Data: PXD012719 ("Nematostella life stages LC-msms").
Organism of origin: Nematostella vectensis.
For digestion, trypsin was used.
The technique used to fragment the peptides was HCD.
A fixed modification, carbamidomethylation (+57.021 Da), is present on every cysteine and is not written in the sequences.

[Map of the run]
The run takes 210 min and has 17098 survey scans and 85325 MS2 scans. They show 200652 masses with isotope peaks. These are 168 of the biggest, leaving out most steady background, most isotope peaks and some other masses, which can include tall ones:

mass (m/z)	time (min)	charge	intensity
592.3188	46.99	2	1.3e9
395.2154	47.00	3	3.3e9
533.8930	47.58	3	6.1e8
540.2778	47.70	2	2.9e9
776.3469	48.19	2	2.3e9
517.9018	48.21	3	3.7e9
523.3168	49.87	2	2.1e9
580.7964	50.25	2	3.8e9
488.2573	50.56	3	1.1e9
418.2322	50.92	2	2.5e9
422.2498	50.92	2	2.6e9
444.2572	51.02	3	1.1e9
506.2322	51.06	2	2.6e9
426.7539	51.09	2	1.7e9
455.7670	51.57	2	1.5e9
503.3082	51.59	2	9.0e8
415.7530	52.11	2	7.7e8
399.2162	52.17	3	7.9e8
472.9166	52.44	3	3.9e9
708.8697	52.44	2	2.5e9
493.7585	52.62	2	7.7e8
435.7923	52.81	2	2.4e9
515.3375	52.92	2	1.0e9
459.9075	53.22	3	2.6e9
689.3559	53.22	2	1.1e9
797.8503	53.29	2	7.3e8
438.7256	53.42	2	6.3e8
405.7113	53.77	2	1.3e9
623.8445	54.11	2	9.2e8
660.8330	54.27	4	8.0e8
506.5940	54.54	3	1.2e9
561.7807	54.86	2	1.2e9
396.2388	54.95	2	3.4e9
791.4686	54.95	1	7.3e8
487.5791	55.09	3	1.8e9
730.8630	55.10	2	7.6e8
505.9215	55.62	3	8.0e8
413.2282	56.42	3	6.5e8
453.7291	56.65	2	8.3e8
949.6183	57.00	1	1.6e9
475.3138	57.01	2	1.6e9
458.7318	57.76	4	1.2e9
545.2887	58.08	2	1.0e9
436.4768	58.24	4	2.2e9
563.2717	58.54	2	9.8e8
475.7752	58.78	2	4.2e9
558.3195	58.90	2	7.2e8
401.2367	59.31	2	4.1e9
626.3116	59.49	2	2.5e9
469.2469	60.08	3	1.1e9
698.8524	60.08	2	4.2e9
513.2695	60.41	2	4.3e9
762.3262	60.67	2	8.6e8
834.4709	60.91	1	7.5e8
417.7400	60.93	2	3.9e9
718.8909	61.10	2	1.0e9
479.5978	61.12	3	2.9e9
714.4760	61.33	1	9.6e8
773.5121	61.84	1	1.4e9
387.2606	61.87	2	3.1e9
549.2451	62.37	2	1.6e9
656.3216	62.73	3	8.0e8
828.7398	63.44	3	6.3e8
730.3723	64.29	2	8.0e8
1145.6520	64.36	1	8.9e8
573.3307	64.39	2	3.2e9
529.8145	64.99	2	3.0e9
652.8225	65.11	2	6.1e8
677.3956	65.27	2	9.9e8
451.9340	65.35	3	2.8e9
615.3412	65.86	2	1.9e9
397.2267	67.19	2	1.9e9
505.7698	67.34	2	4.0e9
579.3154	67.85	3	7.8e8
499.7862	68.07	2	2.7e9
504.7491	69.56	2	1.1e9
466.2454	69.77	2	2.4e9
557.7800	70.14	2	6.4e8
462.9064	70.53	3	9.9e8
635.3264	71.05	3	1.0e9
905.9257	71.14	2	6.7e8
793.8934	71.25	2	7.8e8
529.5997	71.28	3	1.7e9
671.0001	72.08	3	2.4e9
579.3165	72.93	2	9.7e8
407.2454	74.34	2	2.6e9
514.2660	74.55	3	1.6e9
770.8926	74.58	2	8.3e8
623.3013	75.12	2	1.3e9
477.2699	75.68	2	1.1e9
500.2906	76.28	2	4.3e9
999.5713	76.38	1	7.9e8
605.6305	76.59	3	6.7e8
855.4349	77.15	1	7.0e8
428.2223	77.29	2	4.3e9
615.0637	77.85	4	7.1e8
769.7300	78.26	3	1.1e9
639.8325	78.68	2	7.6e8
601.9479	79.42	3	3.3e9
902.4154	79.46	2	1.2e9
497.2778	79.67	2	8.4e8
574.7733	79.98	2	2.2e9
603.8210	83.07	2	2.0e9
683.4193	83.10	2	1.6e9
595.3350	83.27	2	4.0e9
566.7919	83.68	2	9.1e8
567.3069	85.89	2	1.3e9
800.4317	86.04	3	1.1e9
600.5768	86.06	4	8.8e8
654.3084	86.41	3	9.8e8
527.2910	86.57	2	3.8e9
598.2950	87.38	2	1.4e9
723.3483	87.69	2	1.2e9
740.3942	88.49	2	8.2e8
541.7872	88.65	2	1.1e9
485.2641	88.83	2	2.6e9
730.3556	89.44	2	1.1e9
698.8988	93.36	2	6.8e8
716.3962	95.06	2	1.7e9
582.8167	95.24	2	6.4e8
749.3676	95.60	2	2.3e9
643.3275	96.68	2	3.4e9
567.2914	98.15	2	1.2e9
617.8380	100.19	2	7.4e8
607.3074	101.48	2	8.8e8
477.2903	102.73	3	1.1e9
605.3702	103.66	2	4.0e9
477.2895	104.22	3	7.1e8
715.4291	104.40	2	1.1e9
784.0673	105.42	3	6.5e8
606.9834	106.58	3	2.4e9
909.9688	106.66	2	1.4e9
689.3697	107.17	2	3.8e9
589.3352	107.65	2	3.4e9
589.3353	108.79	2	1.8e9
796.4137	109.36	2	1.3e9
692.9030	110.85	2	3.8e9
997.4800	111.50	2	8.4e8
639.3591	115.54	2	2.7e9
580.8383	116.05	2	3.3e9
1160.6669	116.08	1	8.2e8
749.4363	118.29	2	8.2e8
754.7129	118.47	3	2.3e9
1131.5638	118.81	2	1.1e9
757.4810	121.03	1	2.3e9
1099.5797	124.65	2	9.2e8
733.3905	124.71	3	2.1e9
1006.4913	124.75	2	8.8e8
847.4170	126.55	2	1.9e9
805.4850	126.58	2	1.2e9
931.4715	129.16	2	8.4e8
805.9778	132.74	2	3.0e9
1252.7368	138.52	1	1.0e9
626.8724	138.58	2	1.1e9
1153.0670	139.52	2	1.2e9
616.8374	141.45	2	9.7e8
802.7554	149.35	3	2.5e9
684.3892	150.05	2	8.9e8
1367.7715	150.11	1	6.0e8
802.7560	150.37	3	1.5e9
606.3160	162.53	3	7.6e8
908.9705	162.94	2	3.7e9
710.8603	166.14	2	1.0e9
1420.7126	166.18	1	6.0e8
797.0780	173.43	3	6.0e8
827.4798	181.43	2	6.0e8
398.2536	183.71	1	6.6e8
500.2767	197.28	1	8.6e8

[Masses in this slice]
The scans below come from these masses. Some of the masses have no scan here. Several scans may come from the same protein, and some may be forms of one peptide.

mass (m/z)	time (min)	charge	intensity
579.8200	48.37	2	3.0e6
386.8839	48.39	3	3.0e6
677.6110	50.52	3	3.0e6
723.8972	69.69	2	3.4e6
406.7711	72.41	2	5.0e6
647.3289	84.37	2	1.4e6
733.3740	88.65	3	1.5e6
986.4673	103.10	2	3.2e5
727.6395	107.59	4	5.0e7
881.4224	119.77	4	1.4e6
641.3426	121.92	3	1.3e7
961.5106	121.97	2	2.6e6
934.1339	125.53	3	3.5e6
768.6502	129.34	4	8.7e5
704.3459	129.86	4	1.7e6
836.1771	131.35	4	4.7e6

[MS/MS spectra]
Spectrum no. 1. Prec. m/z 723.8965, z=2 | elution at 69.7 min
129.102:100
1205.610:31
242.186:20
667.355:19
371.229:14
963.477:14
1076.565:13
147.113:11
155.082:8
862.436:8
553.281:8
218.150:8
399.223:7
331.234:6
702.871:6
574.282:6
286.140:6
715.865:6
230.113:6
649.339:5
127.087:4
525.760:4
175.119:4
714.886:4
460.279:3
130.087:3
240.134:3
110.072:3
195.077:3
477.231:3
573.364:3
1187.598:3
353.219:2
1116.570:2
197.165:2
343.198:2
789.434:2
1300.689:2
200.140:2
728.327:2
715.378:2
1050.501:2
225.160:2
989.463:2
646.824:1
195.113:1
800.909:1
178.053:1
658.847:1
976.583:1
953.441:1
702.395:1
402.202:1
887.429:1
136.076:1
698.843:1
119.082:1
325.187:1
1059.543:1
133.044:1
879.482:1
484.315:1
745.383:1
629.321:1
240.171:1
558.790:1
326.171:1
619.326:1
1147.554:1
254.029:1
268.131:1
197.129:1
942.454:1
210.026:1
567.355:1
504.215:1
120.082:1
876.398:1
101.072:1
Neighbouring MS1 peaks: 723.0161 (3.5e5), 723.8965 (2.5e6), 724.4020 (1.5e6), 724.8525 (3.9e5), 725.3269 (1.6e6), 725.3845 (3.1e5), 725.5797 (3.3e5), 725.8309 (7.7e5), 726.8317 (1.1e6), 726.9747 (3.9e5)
Sequence: KIEIQTNSGSIEK (0.45); else anything else (0.55)
Protein: GRHL1/CP2 C-terminal domain-containing protein (NEMVEDRAFT_v1g231729, A7RFN3), if the peptide is right
Ions assigned:
mz,ion
147.113,y1+
963.477,y9+
1076.565,y10+
1205.610,y11+
242.186,b2+
371.229,b3+
484.315,b4+
1300.689,b12+
129.102,y1-H2O+
130.087,y1-NH3+
1059.543,y10-NH3+
1187.598,y11-H2O+
225.160,b2-NH3+
353.219,b3-H2O+
714.886,p-H2O++
715.378,p-NH3++
325.187,IQT-H2O internal
343.198,IQT internal
101.072,imm(Q)

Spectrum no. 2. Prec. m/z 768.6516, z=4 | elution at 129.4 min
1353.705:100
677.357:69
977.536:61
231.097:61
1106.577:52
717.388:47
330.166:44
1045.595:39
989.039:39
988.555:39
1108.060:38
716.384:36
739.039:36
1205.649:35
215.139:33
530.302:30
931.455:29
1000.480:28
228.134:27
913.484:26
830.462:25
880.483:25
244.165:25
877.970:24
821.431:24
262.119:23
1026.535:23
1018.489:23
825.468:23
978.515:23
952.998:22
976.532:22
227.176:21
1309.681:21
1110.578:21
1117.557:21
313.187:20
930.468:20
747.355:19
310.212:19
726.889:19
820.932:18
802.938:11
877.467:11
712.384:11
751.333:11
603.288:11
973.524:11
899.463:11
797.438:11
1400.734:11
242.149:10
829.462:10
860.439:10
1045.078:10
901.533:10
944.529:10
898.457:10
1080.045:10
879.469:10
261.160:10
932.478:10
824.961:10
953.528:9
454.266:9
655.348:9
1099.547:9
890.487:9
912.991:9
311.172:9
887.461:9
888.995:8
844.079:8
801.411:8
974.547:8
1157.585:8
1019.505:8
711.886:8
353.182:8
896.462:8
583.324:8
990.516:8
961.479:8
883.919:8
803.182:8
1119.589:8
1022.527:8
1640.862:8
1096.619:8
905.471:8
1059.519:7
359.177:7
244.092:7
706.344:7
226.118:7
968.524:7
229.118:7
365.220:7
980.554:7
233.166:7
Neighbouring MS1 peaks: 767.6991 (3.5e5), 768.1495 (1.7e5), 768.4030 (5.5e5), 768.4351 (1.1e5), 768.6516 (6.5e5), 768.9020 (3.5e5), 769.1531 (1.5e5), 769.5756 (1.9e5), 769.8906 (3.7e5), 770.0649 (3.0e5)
Sequence: IKDMDATGVSVQALSTVPVMFSYWAKPK with an M+2 precursor (0.99)
Protein: 2-amino-3-carboxymuconate-6-semialdehyde decarboxylase (NEMVEDRAFT_v1g126268, A7SPM0)
Ions assigned:
mz,ion
244.165,y2+
879.469,y7+
1026.535,y8+
1157.585,y9+
1353.705,y11+
677.357,y11++
726.889,y12++
1640.862,y14+
820.932,y14++
877.467,y15++
912.991,y16++
1119.589,y20++
603.288,b5+
931.455,b9+
1018.489,b10+
1117.557,b11+
1022.527,b20++
1000.480,b10-H2O+
1099.547,b11-H2O+
898.457,b18-H2O++
313.187,QAL internal
821.431,y14++ isotope
877.970,y15++ isotope
913.484,y16++ isotope

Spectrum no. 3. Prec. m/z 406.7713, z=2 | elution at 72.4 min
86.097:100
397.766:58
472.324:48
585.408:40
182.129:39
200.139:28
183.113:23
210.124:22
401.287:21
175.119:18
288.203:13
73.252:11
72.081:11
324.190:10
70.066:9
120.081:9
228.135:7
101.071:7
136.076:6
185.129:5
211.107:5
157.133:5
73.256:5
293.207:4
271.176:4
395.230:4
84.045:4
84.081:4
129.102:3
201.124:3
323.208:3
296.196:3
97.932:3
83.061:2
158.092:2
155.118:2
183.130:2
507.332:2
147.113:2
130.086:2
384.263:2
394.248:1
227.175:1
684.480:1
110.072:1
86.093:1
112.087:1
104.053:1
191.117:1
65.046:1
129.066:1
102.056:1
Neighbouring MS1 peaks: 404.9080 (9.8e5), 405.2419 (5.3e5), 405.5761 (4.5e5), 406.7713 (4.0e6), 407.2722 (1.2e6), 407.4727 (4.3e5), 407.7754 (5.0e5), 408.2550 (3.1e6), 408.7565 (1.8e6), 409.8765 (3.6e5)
Sequence: QVIALLR (0.99)
Protein: Ribulose-phosphate 3-epimerase (NEMVEDRAFT_v1g158372, A7RGK6)
Ions assigned:
mz,ion
175.119,y1+
288.203,y2+
401.287,y3+
472.324,y4+
585.408,y5+
293.207,y5++
684.480,y6+
228.135,b2+
158.092,y1-NH3+
271.176,y2-NH3+
384.263,y3-NH3+
210.124,b2-H2O+
211.107,b2-NH3+
323.208,b3-H2O+
324.190,b3-NH3+
394.248,b4-H2O+
395.230,b4-NH3+
507.332,b5-H2O+
101.071,a1+
200.139,a2+
397.766,p-H2O++
157.133,IA-CO internal
185.129,IA internal
227.175,LL internal
72.081,imm(V)
84.045,imm(Q-NH3)
86.097,imm(L/I)
112.087,imm(R-NH3)

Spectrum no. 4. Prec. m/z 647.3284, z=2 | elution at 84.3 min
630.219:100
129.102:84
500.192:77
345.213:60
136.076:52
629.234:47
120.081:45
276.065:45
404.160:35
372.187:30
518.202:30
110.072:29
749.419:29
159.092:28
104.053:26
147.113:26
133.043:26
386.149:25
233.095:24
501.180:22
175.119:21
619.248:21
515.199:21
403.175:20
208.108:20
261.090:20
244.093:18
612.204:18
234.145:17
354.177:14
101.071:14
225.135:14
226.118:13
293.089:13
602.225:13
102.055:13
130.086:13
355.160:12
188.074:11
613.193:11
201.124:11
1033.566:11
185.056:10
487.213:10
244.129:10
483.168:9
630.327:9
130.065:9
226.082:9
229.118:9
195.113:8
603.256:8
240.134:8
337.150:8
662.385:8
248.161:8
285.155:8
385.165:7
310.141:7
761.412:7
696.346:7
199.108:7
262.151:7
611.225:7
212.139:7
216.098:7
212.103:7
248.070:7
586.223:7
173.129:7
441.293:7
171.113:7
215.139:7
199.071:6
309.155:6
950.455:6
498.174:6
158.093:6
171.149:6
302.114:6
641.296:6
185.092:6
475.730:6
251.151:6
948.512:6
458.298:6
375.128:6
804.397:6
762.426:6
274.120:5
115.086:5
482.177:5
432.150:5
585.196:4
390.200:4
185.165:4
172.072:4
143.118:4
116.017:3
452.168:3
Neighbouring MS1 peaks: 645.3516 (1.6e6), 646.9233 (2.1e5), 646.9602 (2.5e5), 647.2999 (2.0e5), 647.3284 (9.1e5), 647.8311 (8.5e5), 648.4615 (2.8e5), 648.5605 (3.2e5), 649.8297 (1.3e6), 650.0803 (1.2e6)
Sequence: MENGISGFIPTK (0.99)
Protein: Suppressor of Ty 6 homolog (NEMVEDRAFT_v1g192816, A7SRR7)
Ions assigned:
mz,ion
147.113,y1+
248.161,y2+
345.213,y3+
458.298,y4+
662.385,y6+
749.419,y7+
1033.566,y10+
261.090,b2+
375.128,b3+
432.150,b4+
129.102,y1-H2O+
130.086,y1-NH3+
233.095,a2+
404.160,a4+
102.055,imm(E)
104.053,imm(M)
120.081,imm(F)

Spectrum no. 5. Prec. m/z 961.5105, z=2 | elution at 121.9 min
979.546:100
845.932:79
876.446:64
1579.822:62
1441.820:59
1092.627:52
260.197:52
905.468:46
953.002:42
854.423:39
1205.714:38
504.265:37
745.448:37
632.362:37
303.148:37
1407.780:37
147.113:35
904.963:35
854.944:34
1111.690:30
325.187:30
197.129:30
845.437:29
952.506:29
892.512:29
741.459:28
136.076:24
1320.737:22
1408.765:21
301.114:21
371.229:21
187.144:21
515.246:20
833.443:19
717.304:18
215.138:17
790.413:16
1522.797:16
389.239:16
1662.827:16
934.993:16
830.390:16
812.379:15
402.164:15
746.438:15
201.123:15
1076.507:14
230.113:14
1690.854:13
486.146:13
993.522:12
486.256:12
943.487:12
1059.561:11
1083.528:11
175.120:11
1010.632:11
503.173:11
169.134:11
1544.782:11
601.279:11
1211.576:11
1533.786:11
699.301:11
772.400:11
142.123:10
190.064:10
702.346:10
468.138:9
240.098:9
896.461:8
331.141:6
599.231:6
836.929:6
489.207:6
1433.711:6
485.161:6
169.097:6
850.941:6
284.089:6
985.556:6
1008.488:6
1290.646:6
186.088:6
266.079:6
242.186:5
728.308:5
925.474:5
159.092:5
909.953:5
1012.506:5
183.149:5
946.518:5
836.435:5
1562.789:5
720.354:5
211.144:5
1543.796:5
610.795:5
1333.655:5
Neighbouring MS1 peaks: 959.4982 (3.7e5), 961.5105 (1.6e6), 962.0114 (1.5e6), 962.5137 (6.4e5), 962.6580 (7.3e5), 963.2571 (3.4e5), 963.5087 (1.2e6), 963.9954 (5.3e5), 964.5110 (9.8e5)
Sequence: LTQGDSDLLSFLKDEIK (0.99)
Protein: Complement component 1 Q subcomponent-binding protein, mitochondrial (NEMVEDRAFT_v1g236681, A7RVJ1)
Ions assigned:
mz,ion
147.113,y1+
260.197,y2+
389.239,y3+
504.265,y4+
632.362,y5+
745.448,y6+
892.512,y7+
979.546,y8+
1092.627,y9+
1205.714,y10+
1320.737,y11+
1407.780,y12+
1522.797,y13+
1579.822,y14+
790.413,y14++
904.963,y16++
215.138,b2+
515.246,b5+
717.304,b7+
830.390,b8+
1290.646,b12+
1533.786,b14+
1662.827,b15+
242.186,y2-H2O+
371.229,y3-H2O+
486.256,y4-H2O+
1562.789,y14-NH3+
1690.854,y15-NH3+
845.437,y15-H2O++
845.932,y15-NH3++
896.461,y16-NH3++
197.129,b2-H2O+
325.187,b3-H2O+
699.301,b7-H2O+
812.379,b8-H2O+
925.474,b9-H2O+
1012.506,b10-H2O+
187.144,a2+
952.506,p-H2O++
953.002,p-NH3++
186.088,QG internal
201.123,LS internal
230.113,TQ internal
301.114,QGD internal
402.164,TQGD internal
905.468,y16++ isotope

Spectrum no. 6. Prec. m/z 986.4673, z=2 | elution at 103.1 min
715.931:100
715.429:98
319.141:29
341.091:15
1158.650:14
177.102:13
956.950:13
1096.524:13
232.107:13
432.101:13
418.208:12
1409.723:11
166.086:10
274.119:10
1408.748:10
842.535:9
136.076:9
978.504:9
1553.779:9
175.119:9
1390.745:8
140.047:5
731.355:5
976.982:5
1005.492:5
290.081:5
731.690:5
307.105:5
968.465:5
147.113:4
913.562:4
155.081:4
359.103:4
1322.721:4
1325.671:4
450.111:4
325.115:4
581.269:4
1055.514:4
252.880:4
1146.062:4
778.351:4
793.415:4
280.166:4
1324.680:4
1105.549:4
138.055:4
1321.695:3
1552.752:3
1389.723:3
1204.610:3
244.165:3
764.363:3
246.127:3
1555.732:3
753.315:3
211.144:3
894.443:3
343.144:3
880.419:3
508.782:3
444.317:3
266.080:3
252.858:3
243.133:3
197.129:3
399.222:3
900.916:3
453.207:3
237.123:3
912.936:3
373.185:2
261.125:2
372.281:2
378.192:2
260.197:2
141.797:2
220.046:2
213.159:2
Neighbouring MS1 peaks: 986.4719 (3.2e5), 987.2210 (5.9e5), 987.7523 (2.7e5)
Sequence: ECCLSYGGMAPTTVIALK with an M+1 precursor (0.90)
Protein: FAD-binding PCMH-type domain-containing protein (NEMVEDRAFT_v1g247647, A7SVJ7)
Ions assigned:
mz,ion
147.113,y1+
260.197,y2+
444.317,y4+
842.535,y8+
913.562,y9+
1158.650,y12+
1408.748,y14+
290.081,b2+
450.111,b3+
1390.745,y14-H2O+
912.936,y17-NH3++
432.101,b3-H2O+
136.076,imm(Y)

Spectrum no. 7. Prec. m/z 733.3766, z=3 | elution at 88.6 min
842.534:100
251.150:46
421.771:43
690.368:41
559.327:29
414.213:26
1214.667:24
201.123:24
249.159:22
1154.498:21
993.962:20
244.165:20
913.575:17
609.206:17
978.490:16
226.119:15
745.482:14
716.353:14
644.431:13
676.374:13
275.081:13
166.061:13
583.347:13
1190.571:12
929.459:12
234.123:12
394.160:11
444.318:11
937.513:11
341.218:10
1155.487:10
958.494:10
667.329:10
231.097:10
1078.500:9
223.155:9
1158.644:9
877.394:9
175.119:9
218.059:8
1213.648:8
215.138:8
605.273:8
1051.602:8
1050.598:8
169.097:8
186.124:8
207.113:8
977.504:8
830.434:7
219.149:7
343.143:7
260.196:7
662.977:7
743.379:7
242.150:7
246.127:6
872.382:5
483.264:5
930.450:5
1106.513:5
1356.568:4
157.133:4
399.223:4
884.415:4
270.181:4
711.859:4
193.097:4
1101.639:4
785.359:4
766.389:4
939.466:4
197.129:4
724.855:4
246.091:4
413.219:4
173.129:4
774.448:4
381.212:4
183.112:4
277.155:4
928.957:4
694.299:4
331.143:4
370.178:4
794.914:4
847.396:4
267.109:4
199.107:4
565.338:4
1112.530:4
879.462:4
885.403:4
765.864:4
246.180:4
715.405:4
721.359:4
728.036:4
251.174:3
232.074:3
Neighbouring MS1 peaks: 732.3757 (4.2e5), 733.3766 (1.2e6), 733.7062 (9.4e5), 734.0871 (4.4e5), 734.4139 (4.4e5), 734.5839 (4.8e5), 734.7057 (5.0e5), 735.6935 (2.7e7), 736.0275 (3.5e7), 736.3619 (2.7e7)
Sequence: VKECCLSYGGMAPTTVIALK (0.90)
Protein: FAD-binding PCMH-type domain-containing protein (NEMVEDRAFT_v1g247647, A7SVJ7)
Ions assigned:
mz,ion
260.196,y2+
444.318,y4+
644.431,y6+
745.482,y7+
842.534,y8+
421.771,y8++
913.575,y9+
1101.639,y11+
1158.644,y12+
877.394,b7+
1154.498,b10+
1356.568,b12+
246.091,GGM internal
399.223,PTTV internal
583.347,PTTVIA internal

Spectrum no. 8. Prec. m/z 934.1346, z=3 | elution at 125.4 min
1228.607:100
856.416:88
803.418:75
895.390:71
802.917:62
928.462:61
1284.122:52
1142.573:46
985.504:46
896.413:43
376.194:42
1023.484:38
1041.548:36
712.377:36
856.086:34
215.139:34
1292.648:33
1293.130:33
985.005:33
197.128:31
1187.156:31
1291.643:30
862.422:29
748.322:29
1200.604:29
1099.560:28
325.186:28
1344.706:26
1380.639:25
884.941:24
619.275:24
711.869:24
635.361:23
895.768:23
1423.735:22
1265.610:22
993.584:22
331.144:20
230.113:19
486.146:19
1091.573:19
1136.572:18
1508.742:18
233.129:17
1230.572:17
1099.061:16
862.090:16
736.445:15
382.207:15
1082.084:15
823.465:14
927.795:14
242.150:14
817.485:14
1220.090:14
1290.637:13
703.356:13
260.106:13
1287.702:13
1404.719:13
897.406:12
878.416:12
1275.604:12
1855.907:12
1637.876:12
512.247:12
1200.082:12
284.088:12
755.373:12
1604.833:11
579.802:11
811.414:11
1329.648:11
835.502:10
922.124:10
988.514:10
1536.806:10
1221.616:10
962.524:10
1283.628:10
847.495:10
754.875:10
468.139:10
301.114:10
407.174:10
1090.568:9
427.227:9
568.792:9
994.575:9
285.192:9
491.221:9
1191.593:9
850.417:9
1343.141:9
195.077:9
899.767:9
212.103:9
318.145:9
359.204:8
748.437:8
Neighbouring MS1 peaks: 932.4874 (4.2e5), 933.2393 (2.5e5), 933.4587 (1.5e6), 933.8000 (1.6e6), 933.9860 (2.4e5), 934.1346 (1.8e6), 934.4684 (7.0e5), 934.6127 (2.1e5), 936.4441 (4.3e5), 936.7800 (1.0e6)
Sequence: LTQGDSDLLSFLKDEIKFEQDNSR with an M+2 precursor (0.99)
Protein: Complement component 1 Q subcomponent-binding protein, mitochondrial (NEMVEDRAFT_v1g236681, A7RVJ1)
Ions assigned:
mz,ion
376.194,y3+
491.221,y4+
619.275,y5+
748.322,y6+
895.390,y7+
1023.484,y8+
512.247,y8++
1136.572,y9+
568.792,y9++
1265.610,y10+
1380.639,y11+
1508.742,y12+
754.875,y12++
811.414,y13++
884.941,y14++
1855.907,y15+
928.462,y15++
985.005,y16++
1041.548,y17++
1099.061,y18++
1142.573,y19++
1200.082,y20++
1228.607,y21++
862.090,y22+++
1343.141,y23++
895.768,y23+++
215.139,b2+
1090.568,b19++
1220.090,y21-NH3++
1283.628,y22-H2O++
1284.122,y22-NH3++
197.128,b2-H2O+
325.186,b3-H2O+
382.207,b4-H2O+
927.795,p-NH3+++
212.103,TQ-H2O internal
230.113,TQ internal
301.114,QGD internal
755.373,y12++ isotope
862.422,y22+++ isotope
985.504,y16++ isotope
1099.560,y18++ isotope

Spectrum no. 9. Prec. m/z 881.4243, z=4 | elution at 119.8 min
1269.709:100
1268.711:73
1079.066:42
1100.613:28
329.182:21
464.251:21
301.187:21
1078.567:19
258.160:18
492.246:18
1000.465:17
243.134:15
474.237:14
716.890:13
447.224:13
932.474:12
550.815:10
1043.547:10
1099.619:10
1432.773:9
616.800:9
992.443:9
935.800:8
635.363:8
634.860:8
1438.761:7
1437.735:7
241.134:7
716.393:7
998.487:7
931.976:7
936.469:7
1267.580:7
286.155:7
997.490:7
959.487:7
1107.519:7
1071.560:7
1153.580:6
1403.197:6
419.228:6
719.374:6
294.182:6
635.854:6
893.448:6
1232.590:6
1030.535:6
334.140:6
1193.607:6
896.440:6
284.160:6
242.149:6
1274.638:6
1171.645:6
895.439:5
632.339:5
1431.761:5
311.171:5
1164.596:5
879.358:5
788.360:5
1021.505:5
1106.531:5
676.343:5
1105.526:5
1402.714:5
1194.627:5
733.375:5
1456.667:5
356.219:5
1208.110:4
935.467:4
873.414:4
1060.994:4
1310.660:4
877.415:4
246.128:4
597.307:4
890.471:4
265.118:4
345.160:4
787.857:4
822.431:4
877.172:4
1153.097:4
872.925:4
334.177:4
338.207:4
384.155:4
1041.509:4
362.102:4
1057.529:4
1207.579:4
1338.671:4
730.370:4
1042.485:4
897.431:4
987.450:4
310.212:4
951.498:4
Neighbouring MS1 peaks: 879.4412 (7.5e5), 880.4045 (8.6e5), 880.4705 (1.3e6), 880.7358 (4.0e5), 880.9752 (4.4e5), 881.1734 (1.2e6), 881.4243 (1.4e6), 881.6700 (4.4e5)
Sequence: WVDDMAGAGADQYTFHLEATDKPMELIQQIK with an M+1 precursor (0.55); else anything else (0.45)
Protein: Ribulose-phosphate 3-epimerase (NEMVEDRAFT_v1g158372, A7RGK6), if the peptide is right
Ions assigned:
mz,ion
1099.619,y9+
822.431,y14++
1071.560,y18++
1153.097,y19++
1274.638,y21++
1338.671,y23++
1402.714,y25++
935.467,y25+++
286.155,b2+
1208.110,y20-H2O++
258.160,a2+
935.800,y25+++ isotope
1100.613,y9+ isotope

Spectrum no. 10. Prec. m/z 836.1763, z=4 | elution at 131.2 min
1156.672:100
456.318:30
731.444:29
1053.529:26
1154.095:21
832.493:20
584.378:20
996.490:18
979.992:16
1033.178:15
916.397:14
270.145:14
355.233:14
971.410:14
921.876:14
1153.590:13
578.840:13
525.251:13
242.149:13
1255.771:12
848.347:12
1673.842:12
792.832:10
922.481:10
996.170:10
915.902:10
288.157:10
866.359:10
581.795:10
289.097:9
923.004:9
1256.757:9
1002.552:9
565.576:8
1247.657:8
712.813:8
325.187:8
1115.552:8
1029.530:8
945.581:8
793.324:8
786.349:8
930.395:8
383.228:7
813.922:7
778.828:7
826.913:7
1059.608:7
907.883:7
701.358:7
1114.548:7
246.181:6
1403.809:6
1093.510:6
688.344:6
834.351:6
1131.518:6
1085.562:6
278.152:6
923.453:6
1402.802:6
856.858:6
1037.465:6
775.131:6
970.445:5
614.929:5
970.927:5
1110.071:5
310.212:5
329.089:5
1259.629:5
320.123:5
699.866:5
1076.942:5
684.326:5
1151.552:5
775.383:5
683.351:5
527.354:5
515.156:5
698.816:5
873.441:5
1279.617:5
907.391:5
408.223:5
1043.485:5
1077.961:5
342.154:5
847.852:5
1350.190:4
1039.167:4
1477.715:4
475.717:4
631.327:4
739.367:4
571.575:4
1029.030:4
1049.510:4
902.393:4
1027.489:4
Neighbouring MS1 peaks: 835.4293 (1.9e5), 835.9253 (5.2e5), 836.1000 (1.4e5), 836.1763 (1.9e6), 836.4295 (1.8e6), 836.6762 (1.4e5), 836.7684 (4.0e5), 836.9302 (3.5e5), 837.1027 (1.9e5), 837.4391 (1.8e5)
Sequence: LLQCGADYLHLDVMDGHFVPNLTFGAPLVK with an M+1 precursor (0.98)
Protein: Ribulose-phosphate 3-epimerase (NEMVEDRAFT_v1g158372, A7RGK6)
Ions assigned:
mz,ion
246.181,y2+
456.318,y4+
527.354,y5+
584.378,y6+
731.444,y7+
832.493,y8+
945.581,y9+
1059.608,y10+
1156.672,y11+
578.840,y11++
1402.802,y13+
1029.030,y19++
1085.562,y20++
1154.095,y21++
996.170,y27+++
355.233,b3+
1043.485,b18++
289.097,CGA internal
310.212,PLV internal
325.187,PNL internal
342.154,GHF internal
1029.530,y19++ isotope
1403.809,y13+ isotope

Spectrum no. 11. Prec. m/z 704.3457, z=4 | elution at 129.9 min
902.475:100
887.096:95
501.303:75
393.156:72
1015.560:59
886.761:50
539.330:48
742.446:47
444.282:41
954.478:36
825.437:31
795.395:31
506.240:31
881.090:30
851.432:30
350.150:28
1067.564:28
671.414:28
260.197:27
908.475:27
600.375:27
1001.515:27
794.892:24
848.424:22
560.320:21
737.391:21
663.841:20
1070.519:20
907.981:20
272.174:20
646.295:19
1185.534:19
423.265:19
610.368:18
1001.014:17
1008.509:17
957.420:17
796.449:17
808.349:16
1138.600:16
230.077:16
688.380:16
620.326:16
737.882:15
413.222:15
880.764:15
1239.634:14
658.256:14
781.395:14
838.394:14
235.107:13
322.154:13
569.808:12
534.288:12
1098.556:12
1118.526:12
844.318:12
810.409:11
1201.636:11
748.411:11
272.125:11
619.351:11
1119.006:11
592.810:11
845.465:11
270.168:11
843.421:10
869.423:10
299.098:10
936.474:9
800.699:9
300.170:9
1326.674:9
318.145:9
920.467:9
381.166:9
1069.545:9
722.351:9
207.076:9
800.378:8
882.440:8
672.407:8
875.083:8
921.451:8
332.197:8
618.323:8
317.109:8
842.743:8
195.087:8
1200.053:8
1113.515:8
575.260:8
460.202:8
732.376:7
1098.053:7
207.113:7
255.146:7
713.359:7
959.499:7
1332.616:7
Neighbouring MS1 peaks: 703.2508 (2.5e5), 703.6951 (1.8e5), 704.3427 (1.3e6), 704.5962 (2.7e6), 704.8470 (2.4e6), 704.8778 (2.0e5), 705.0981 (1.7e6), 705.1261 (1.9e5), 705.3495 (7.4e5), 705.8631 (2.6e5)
Sequence: GVDNSFGHWLLDFSTAIEHQHYIK (0.99)
Protein: Complement component 1 Q subcomponent-binding protein, mitochondrial (NEMVEDRAFT_v1g236681, A7RVJ1)
Ions assigned:
mz,ion
260.197,y2+
423.265,y3+
560.320,y4+
688.380,y5+
825.437,y6+
413.222,y6++
954.478,y7+
1067.564,y8+
534.288,y8++
1138.600,y9+
569.808,y9++
1239.634,y10+
620.326,y10++
1326.674,y11+
663.841,y11++
737.391,y12++
794.892,y13++
851.432,y14++
907.981,y15++
1001.014,y16++
1069.545,y17++
713.359,y17+++
1098.053,y18++
732.376,y18+++
781.395,y19+++
810.409,y20+++
848.424,y21+++
886.761,y22+++
272.125,b3+
1113.515,b10+
936.474,y7-H2O+
299.098,DNS-H2O internal
317.109,DNS internal
381.166,GHW internal
795.395,y13++ isotope
887.096,y22+++ isotope
908.475,y15++ isotope
1001.515,y16++ isotope
1098.556,y18++ isotope

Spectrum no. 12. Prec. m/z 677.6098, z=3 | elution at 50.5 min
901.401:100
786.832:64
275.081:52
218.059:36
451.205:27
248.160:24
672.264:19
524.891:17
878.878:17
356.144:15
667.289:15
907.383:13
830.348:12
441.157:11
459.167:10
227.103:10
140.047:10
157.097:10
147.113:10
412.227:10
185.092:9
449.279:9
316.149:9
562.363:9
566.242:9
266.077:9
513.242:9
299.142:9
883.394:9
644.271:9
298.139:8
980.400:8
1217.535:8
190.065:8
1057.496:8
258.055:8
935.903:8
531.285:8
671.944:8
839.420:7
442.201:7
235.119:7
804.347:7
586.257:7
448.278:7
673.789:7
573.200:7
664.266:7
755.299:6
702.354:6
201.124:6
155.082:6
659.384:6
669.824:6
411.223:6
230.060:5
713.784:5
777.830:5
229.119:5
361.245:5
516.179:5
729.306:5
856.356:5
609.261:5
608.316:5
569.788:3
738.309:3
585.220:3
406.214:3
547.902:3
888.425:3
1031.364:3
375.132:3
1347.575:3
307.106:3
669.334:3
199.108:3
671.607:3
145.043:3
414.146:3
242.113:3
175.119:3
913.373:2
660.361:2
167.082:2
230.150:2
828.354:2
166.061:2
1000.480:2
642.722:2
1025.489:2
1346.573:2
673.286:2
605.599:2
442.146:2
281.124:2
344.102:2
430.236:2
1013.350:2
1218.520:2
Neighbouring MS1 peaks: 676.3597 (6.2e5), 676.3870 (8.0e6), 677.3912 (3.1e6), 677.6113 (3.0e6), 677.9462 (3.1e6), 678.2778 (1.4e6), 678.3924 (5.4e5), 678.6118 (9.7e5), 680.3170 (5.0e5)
Sequence: CGGPSPEECGVPHTCCVK (0.99)
Protein: Tetraspanin (NEMVEDRAFT_v1g106390, A7S6C1)
Ions assigned:
mz,ion
147.113,y1+
406.214,y3+
566.242,y4+
667.289,y5+
804.347,y6+
901.401,y7+
451.205,y7++
1000.480,y8+
1057.496,y9+
1217.535,y10+
609.261,y10++
1346.573,y11+
673.789,y11++
738.309,y12++
786.832,y13++
830.348,y14++
878.878,y15++
586.257,y15+++
907.383,y16++
935.903,y17++
218.059,b2+
275.081,b3+
459.167,b5+
1031.364,b10+
883.394,y7-H2O+
442.201,y7-H2O++
729.306,y12-H2O++
777.830,y13-H2O++
441.157,b5-H2O+
1013.350,b10-H2O+
190.065,a2+
671.607,p-H2O+++
671.944,p-NH3+++
155.082,GP internal
157.097,GV internal
167.082,PS-H2O internal
185.092,PS internal
199.108,PE-CO internal
227.103,PE internal
235.119,PH internal
242.113,GPS internal
356.144,PEE internal
516.179,PEEC internal
573.200,PEECG internal
672.264,PEECGV internal
755.299,PHTCCV internal
1347.575,y11+ isotope

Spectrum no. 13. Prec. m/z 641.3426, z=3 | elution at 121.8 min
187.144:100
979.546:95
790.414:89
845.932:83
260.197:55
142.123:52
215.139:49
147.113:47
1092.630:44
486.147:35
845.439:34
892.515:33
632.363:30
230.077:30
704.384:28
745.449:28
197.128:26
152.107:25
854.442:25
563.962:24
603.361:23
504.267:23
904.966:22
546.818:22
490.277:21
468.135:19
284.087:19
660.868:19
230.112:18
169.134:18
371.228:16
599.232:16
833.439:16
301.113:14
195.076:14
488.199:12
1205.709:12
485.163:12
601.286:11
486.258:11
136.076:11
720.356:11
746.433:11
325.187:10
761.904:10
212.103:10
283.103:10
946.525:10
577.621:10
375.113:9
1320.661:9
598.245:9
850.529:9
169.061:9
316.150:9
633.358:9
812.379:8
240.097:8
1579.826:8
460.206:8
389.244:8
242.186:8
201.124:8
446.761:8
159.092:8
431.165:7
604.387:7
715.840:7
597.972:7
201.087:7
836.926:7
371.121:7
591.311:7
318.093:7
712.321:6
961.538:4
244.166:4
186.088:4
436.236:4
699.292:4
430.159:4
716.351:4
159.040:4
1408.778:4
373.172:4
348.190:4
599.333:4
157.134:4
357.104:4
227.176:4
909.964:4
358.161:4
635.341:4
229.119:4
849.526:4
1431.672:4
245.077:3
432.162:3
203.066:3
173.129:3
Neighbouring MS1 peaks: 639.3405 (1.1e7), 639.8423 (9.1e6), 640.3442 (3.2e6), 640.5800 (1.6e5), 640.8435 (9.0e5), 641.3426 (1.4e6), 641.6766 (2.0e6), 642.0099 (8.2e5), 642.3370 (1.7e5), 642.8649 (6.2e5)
The same neutral mass as scan 5, in a different charge state and at about the same time. The peaks in common include that scan's y6+, y7+, y8+, y9+, y10+, y14+, y14++ and y16++.
Sequence: LTQGDSDLLSFLKDEIK (0.99)
Protein: Complement component 1 Q subcomponent-binding protein, mitochondrial (NEMVEDRAFT_v1g236681, A7RVJ1)
Ions assigned:
mz,ion
147.113,y1+
260.197,y2+
504.267,y4+
632.363,y5+
745.449,y6+
892.515,y7+
446.761,y7++
979.546,y8+
490.277,y8++
1092.630,y9+
546.818,y9++
1205.709,y10+
603.361,y10++
660.868,y11++
704.384,y12++
761.904,y13++
1579.826,y14+
790.414,y14++
854.442,y15++
904.966,y16++
215.139,b2+
242.186,y2-H2O+
371.228,y3-H2O+
486.258,y4-H2O+
961.538,y8-H2O+
845.439,y15-H2O++
845.932,y15-NH3++
197.128,b2-H2O+
325.187,b3-H2O+
699.292,b7-H2O+
812.379,b8-H2O+
187.144,a2+
635.341,p-H2O+++
173.129,LS-CO internal
186.088,QG internal
201.124,LS internal
203.066,DS internal
212.103,TQ-H2O internal
227.176,LL internal
229.119,DL internal
230.112,TQ internal
245.077,DE internal
301.113,QGD internal
316.150,SDL internal
318.093,DSD internal
348.190,LSF internal
358.161,DEI internal
373.172,KDE internal
375.113,GDSD internal

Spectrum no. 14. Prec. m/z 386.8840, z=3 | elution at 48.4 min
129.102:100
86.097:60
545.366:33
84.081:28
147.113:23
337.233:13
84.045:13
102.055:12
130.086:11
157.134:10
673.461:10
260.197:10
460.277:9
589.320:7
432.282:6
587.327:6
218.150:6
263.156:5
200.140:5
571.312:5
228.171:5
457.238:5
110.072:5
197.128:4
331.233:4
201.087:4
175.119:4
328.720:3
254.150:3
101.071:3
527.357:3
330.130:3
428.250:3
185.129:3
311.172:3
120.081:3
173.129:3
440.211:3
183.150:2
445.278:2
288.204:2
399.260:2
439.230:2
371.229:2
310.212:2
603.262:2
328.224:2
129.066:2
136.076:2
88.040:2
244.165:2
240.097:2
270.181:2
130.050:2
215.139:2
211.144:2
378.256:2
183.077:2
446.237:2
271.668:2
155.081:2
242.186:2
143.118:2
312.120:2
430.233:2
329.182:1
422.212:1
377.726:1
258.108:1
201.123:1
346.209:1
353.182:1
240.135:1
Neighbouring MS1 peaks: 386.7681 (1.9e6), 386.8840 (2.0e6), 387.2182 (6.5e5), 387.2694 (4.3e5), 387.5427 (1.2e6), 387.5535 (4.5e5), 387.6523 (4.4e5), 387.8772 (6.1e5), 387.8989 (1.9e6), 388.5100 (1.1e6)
Sequence: AKEQIEAEIK (0.99)
Protein: Prefoldin subunit 4 (NEMVEDRAFT_v1g174565, A7SUS0)
Ions assigned:
mz,ion
147.113,y1+
260.197,y2+
460.277,y4+
589.320,y5+
200.140,b2+
329.182,b3+
457.238,b4+
129.102,y1-H2O+
130.086,y1-NH3+
242.186,y2-H2O+
371.229,y3-H2O+
571.312,y5-H2O+
311.172,b3-H2O+
439.230,b4-H2O+
440.211,b4-NH3+
312.120,EAE-H2O internal
330.130,EAE internal
84.045,imm(E-H2O)
84.081,imm(K-NH3)
86.097,imm(L/I)
101.071,imm(Q)
102.055,imm(E)

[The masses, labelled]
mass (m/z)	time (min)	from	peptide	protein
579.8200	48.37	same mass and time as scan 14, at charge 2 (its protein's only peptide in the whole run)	AKEQIEAEIK	Prefoldin subunit 4 (A7SUS0) (rests on one peptide)
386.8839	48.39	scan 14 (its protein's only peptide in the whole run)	AKEQIEAEIK	Prefoldin subunit 4 (A7SUS0) (rests on one peptide)
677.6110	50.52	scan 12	CGGPSPEECGVPHTCCVK	Tetraspanin (A7S6C1)
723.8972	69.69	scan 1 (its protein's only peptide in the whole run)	KIEIQTNSGSIEK (only a guess)	GRHL1/CP2 C-terminal domain-containing protein (A7RFN3), if the peptide is right (rests on one peptide)
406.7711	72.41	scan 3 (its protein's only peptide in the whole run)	QVIALLR	Ribulose-phosphate 3-epimerase (A7RGK6) (rests on one peptide)
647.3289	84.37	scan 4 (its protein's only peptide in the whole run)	MENGISGFIPTK	Suppressor of Ty 6 homolog (A7SRR7) (rests on one peptide)
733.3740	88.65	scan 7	VKECCLSYGGMAPTTVIALK	FAD-binding PCMH-type domain-containing protein (A7SVJ7)
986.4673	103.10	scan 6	ECCLSYGGMAPTTVIALK with an M+1 precursor	FAD-binding PCMH-type domain-containing protein (A7SVJ7)
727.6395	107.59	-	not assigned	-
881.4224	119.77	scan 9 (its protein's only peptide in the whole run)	WVDDMAGAGADQYTFHLEATDKPMELIQQIK with an M+1 precursor (uncertain)	Ribulose-phosphate 3-epimerase (A7RGK6), if the peptide is right (rests on one peptide)
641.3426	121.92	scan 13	LTQGDSDLLSFLKDEIK	Complement component 1 Q subcomponent-binding protein, mitochondrial (A7RVJ1)
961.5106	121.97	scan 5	LTQGDSDLLSFLKDEIK	Complement component 1 Q subcomponent-binding protein, mitochondrial (A7RVJ1)
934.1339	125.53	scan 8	LTQGDSDLLSFLKDEIKFEQDNSR with an M+2 precursor	Complement component 1 Q subcomponent-binding protein, mitochondrial (A7RVJ1)
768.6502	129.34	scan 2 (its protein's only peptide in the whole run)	IKDMDATGVSVQALSTVPVMFSYWAKPK with an M+2 precursor	2-amino-3-carboxymuconate-6-semialdehyde decarboxylase (A7SPM0) (rests on one peptide)
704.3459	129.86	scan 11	GVDNSFGHWLLDFSTAIEHQHYIK	Complement component 1 Q subcomponent-binding protein, mitochondrial (A7RVJ1)
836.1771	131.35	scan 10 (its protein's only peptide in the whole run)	LLQCGADYLHLDVMDGHFVPNLTFGAPLVK with an M+1 precursor	Ribulose-phosphate 3-epimerase (A7RGK6) (rests on one peptide)

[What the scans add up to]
- Scans 3 and 10: 2 peptides of Ribulose-phosphate 3-epimerase (NEMVEDRAFT_v1g158372, A7RGK6). These scans cover residues 31-60 and 212-218 of its 233 residues. Scan 9 may belong here too.
- Scans 5, 8, 11 and 13: 3 peptides of Complement component 1 Q subcomponent-binding protein, mitochondrial (NEMVEDRAFT_v1g236681, A7RVJ1). These scans cover residues 63-86 and 238-261 of its 273 residues.
- Scans 6 and 7: 2 peptides of FAD-binding PCMH-type domain-containing protein (NEMVEDRAFT_v1g247647, A7SVJ7). These scans cover residues 409-428 of its 507 residues.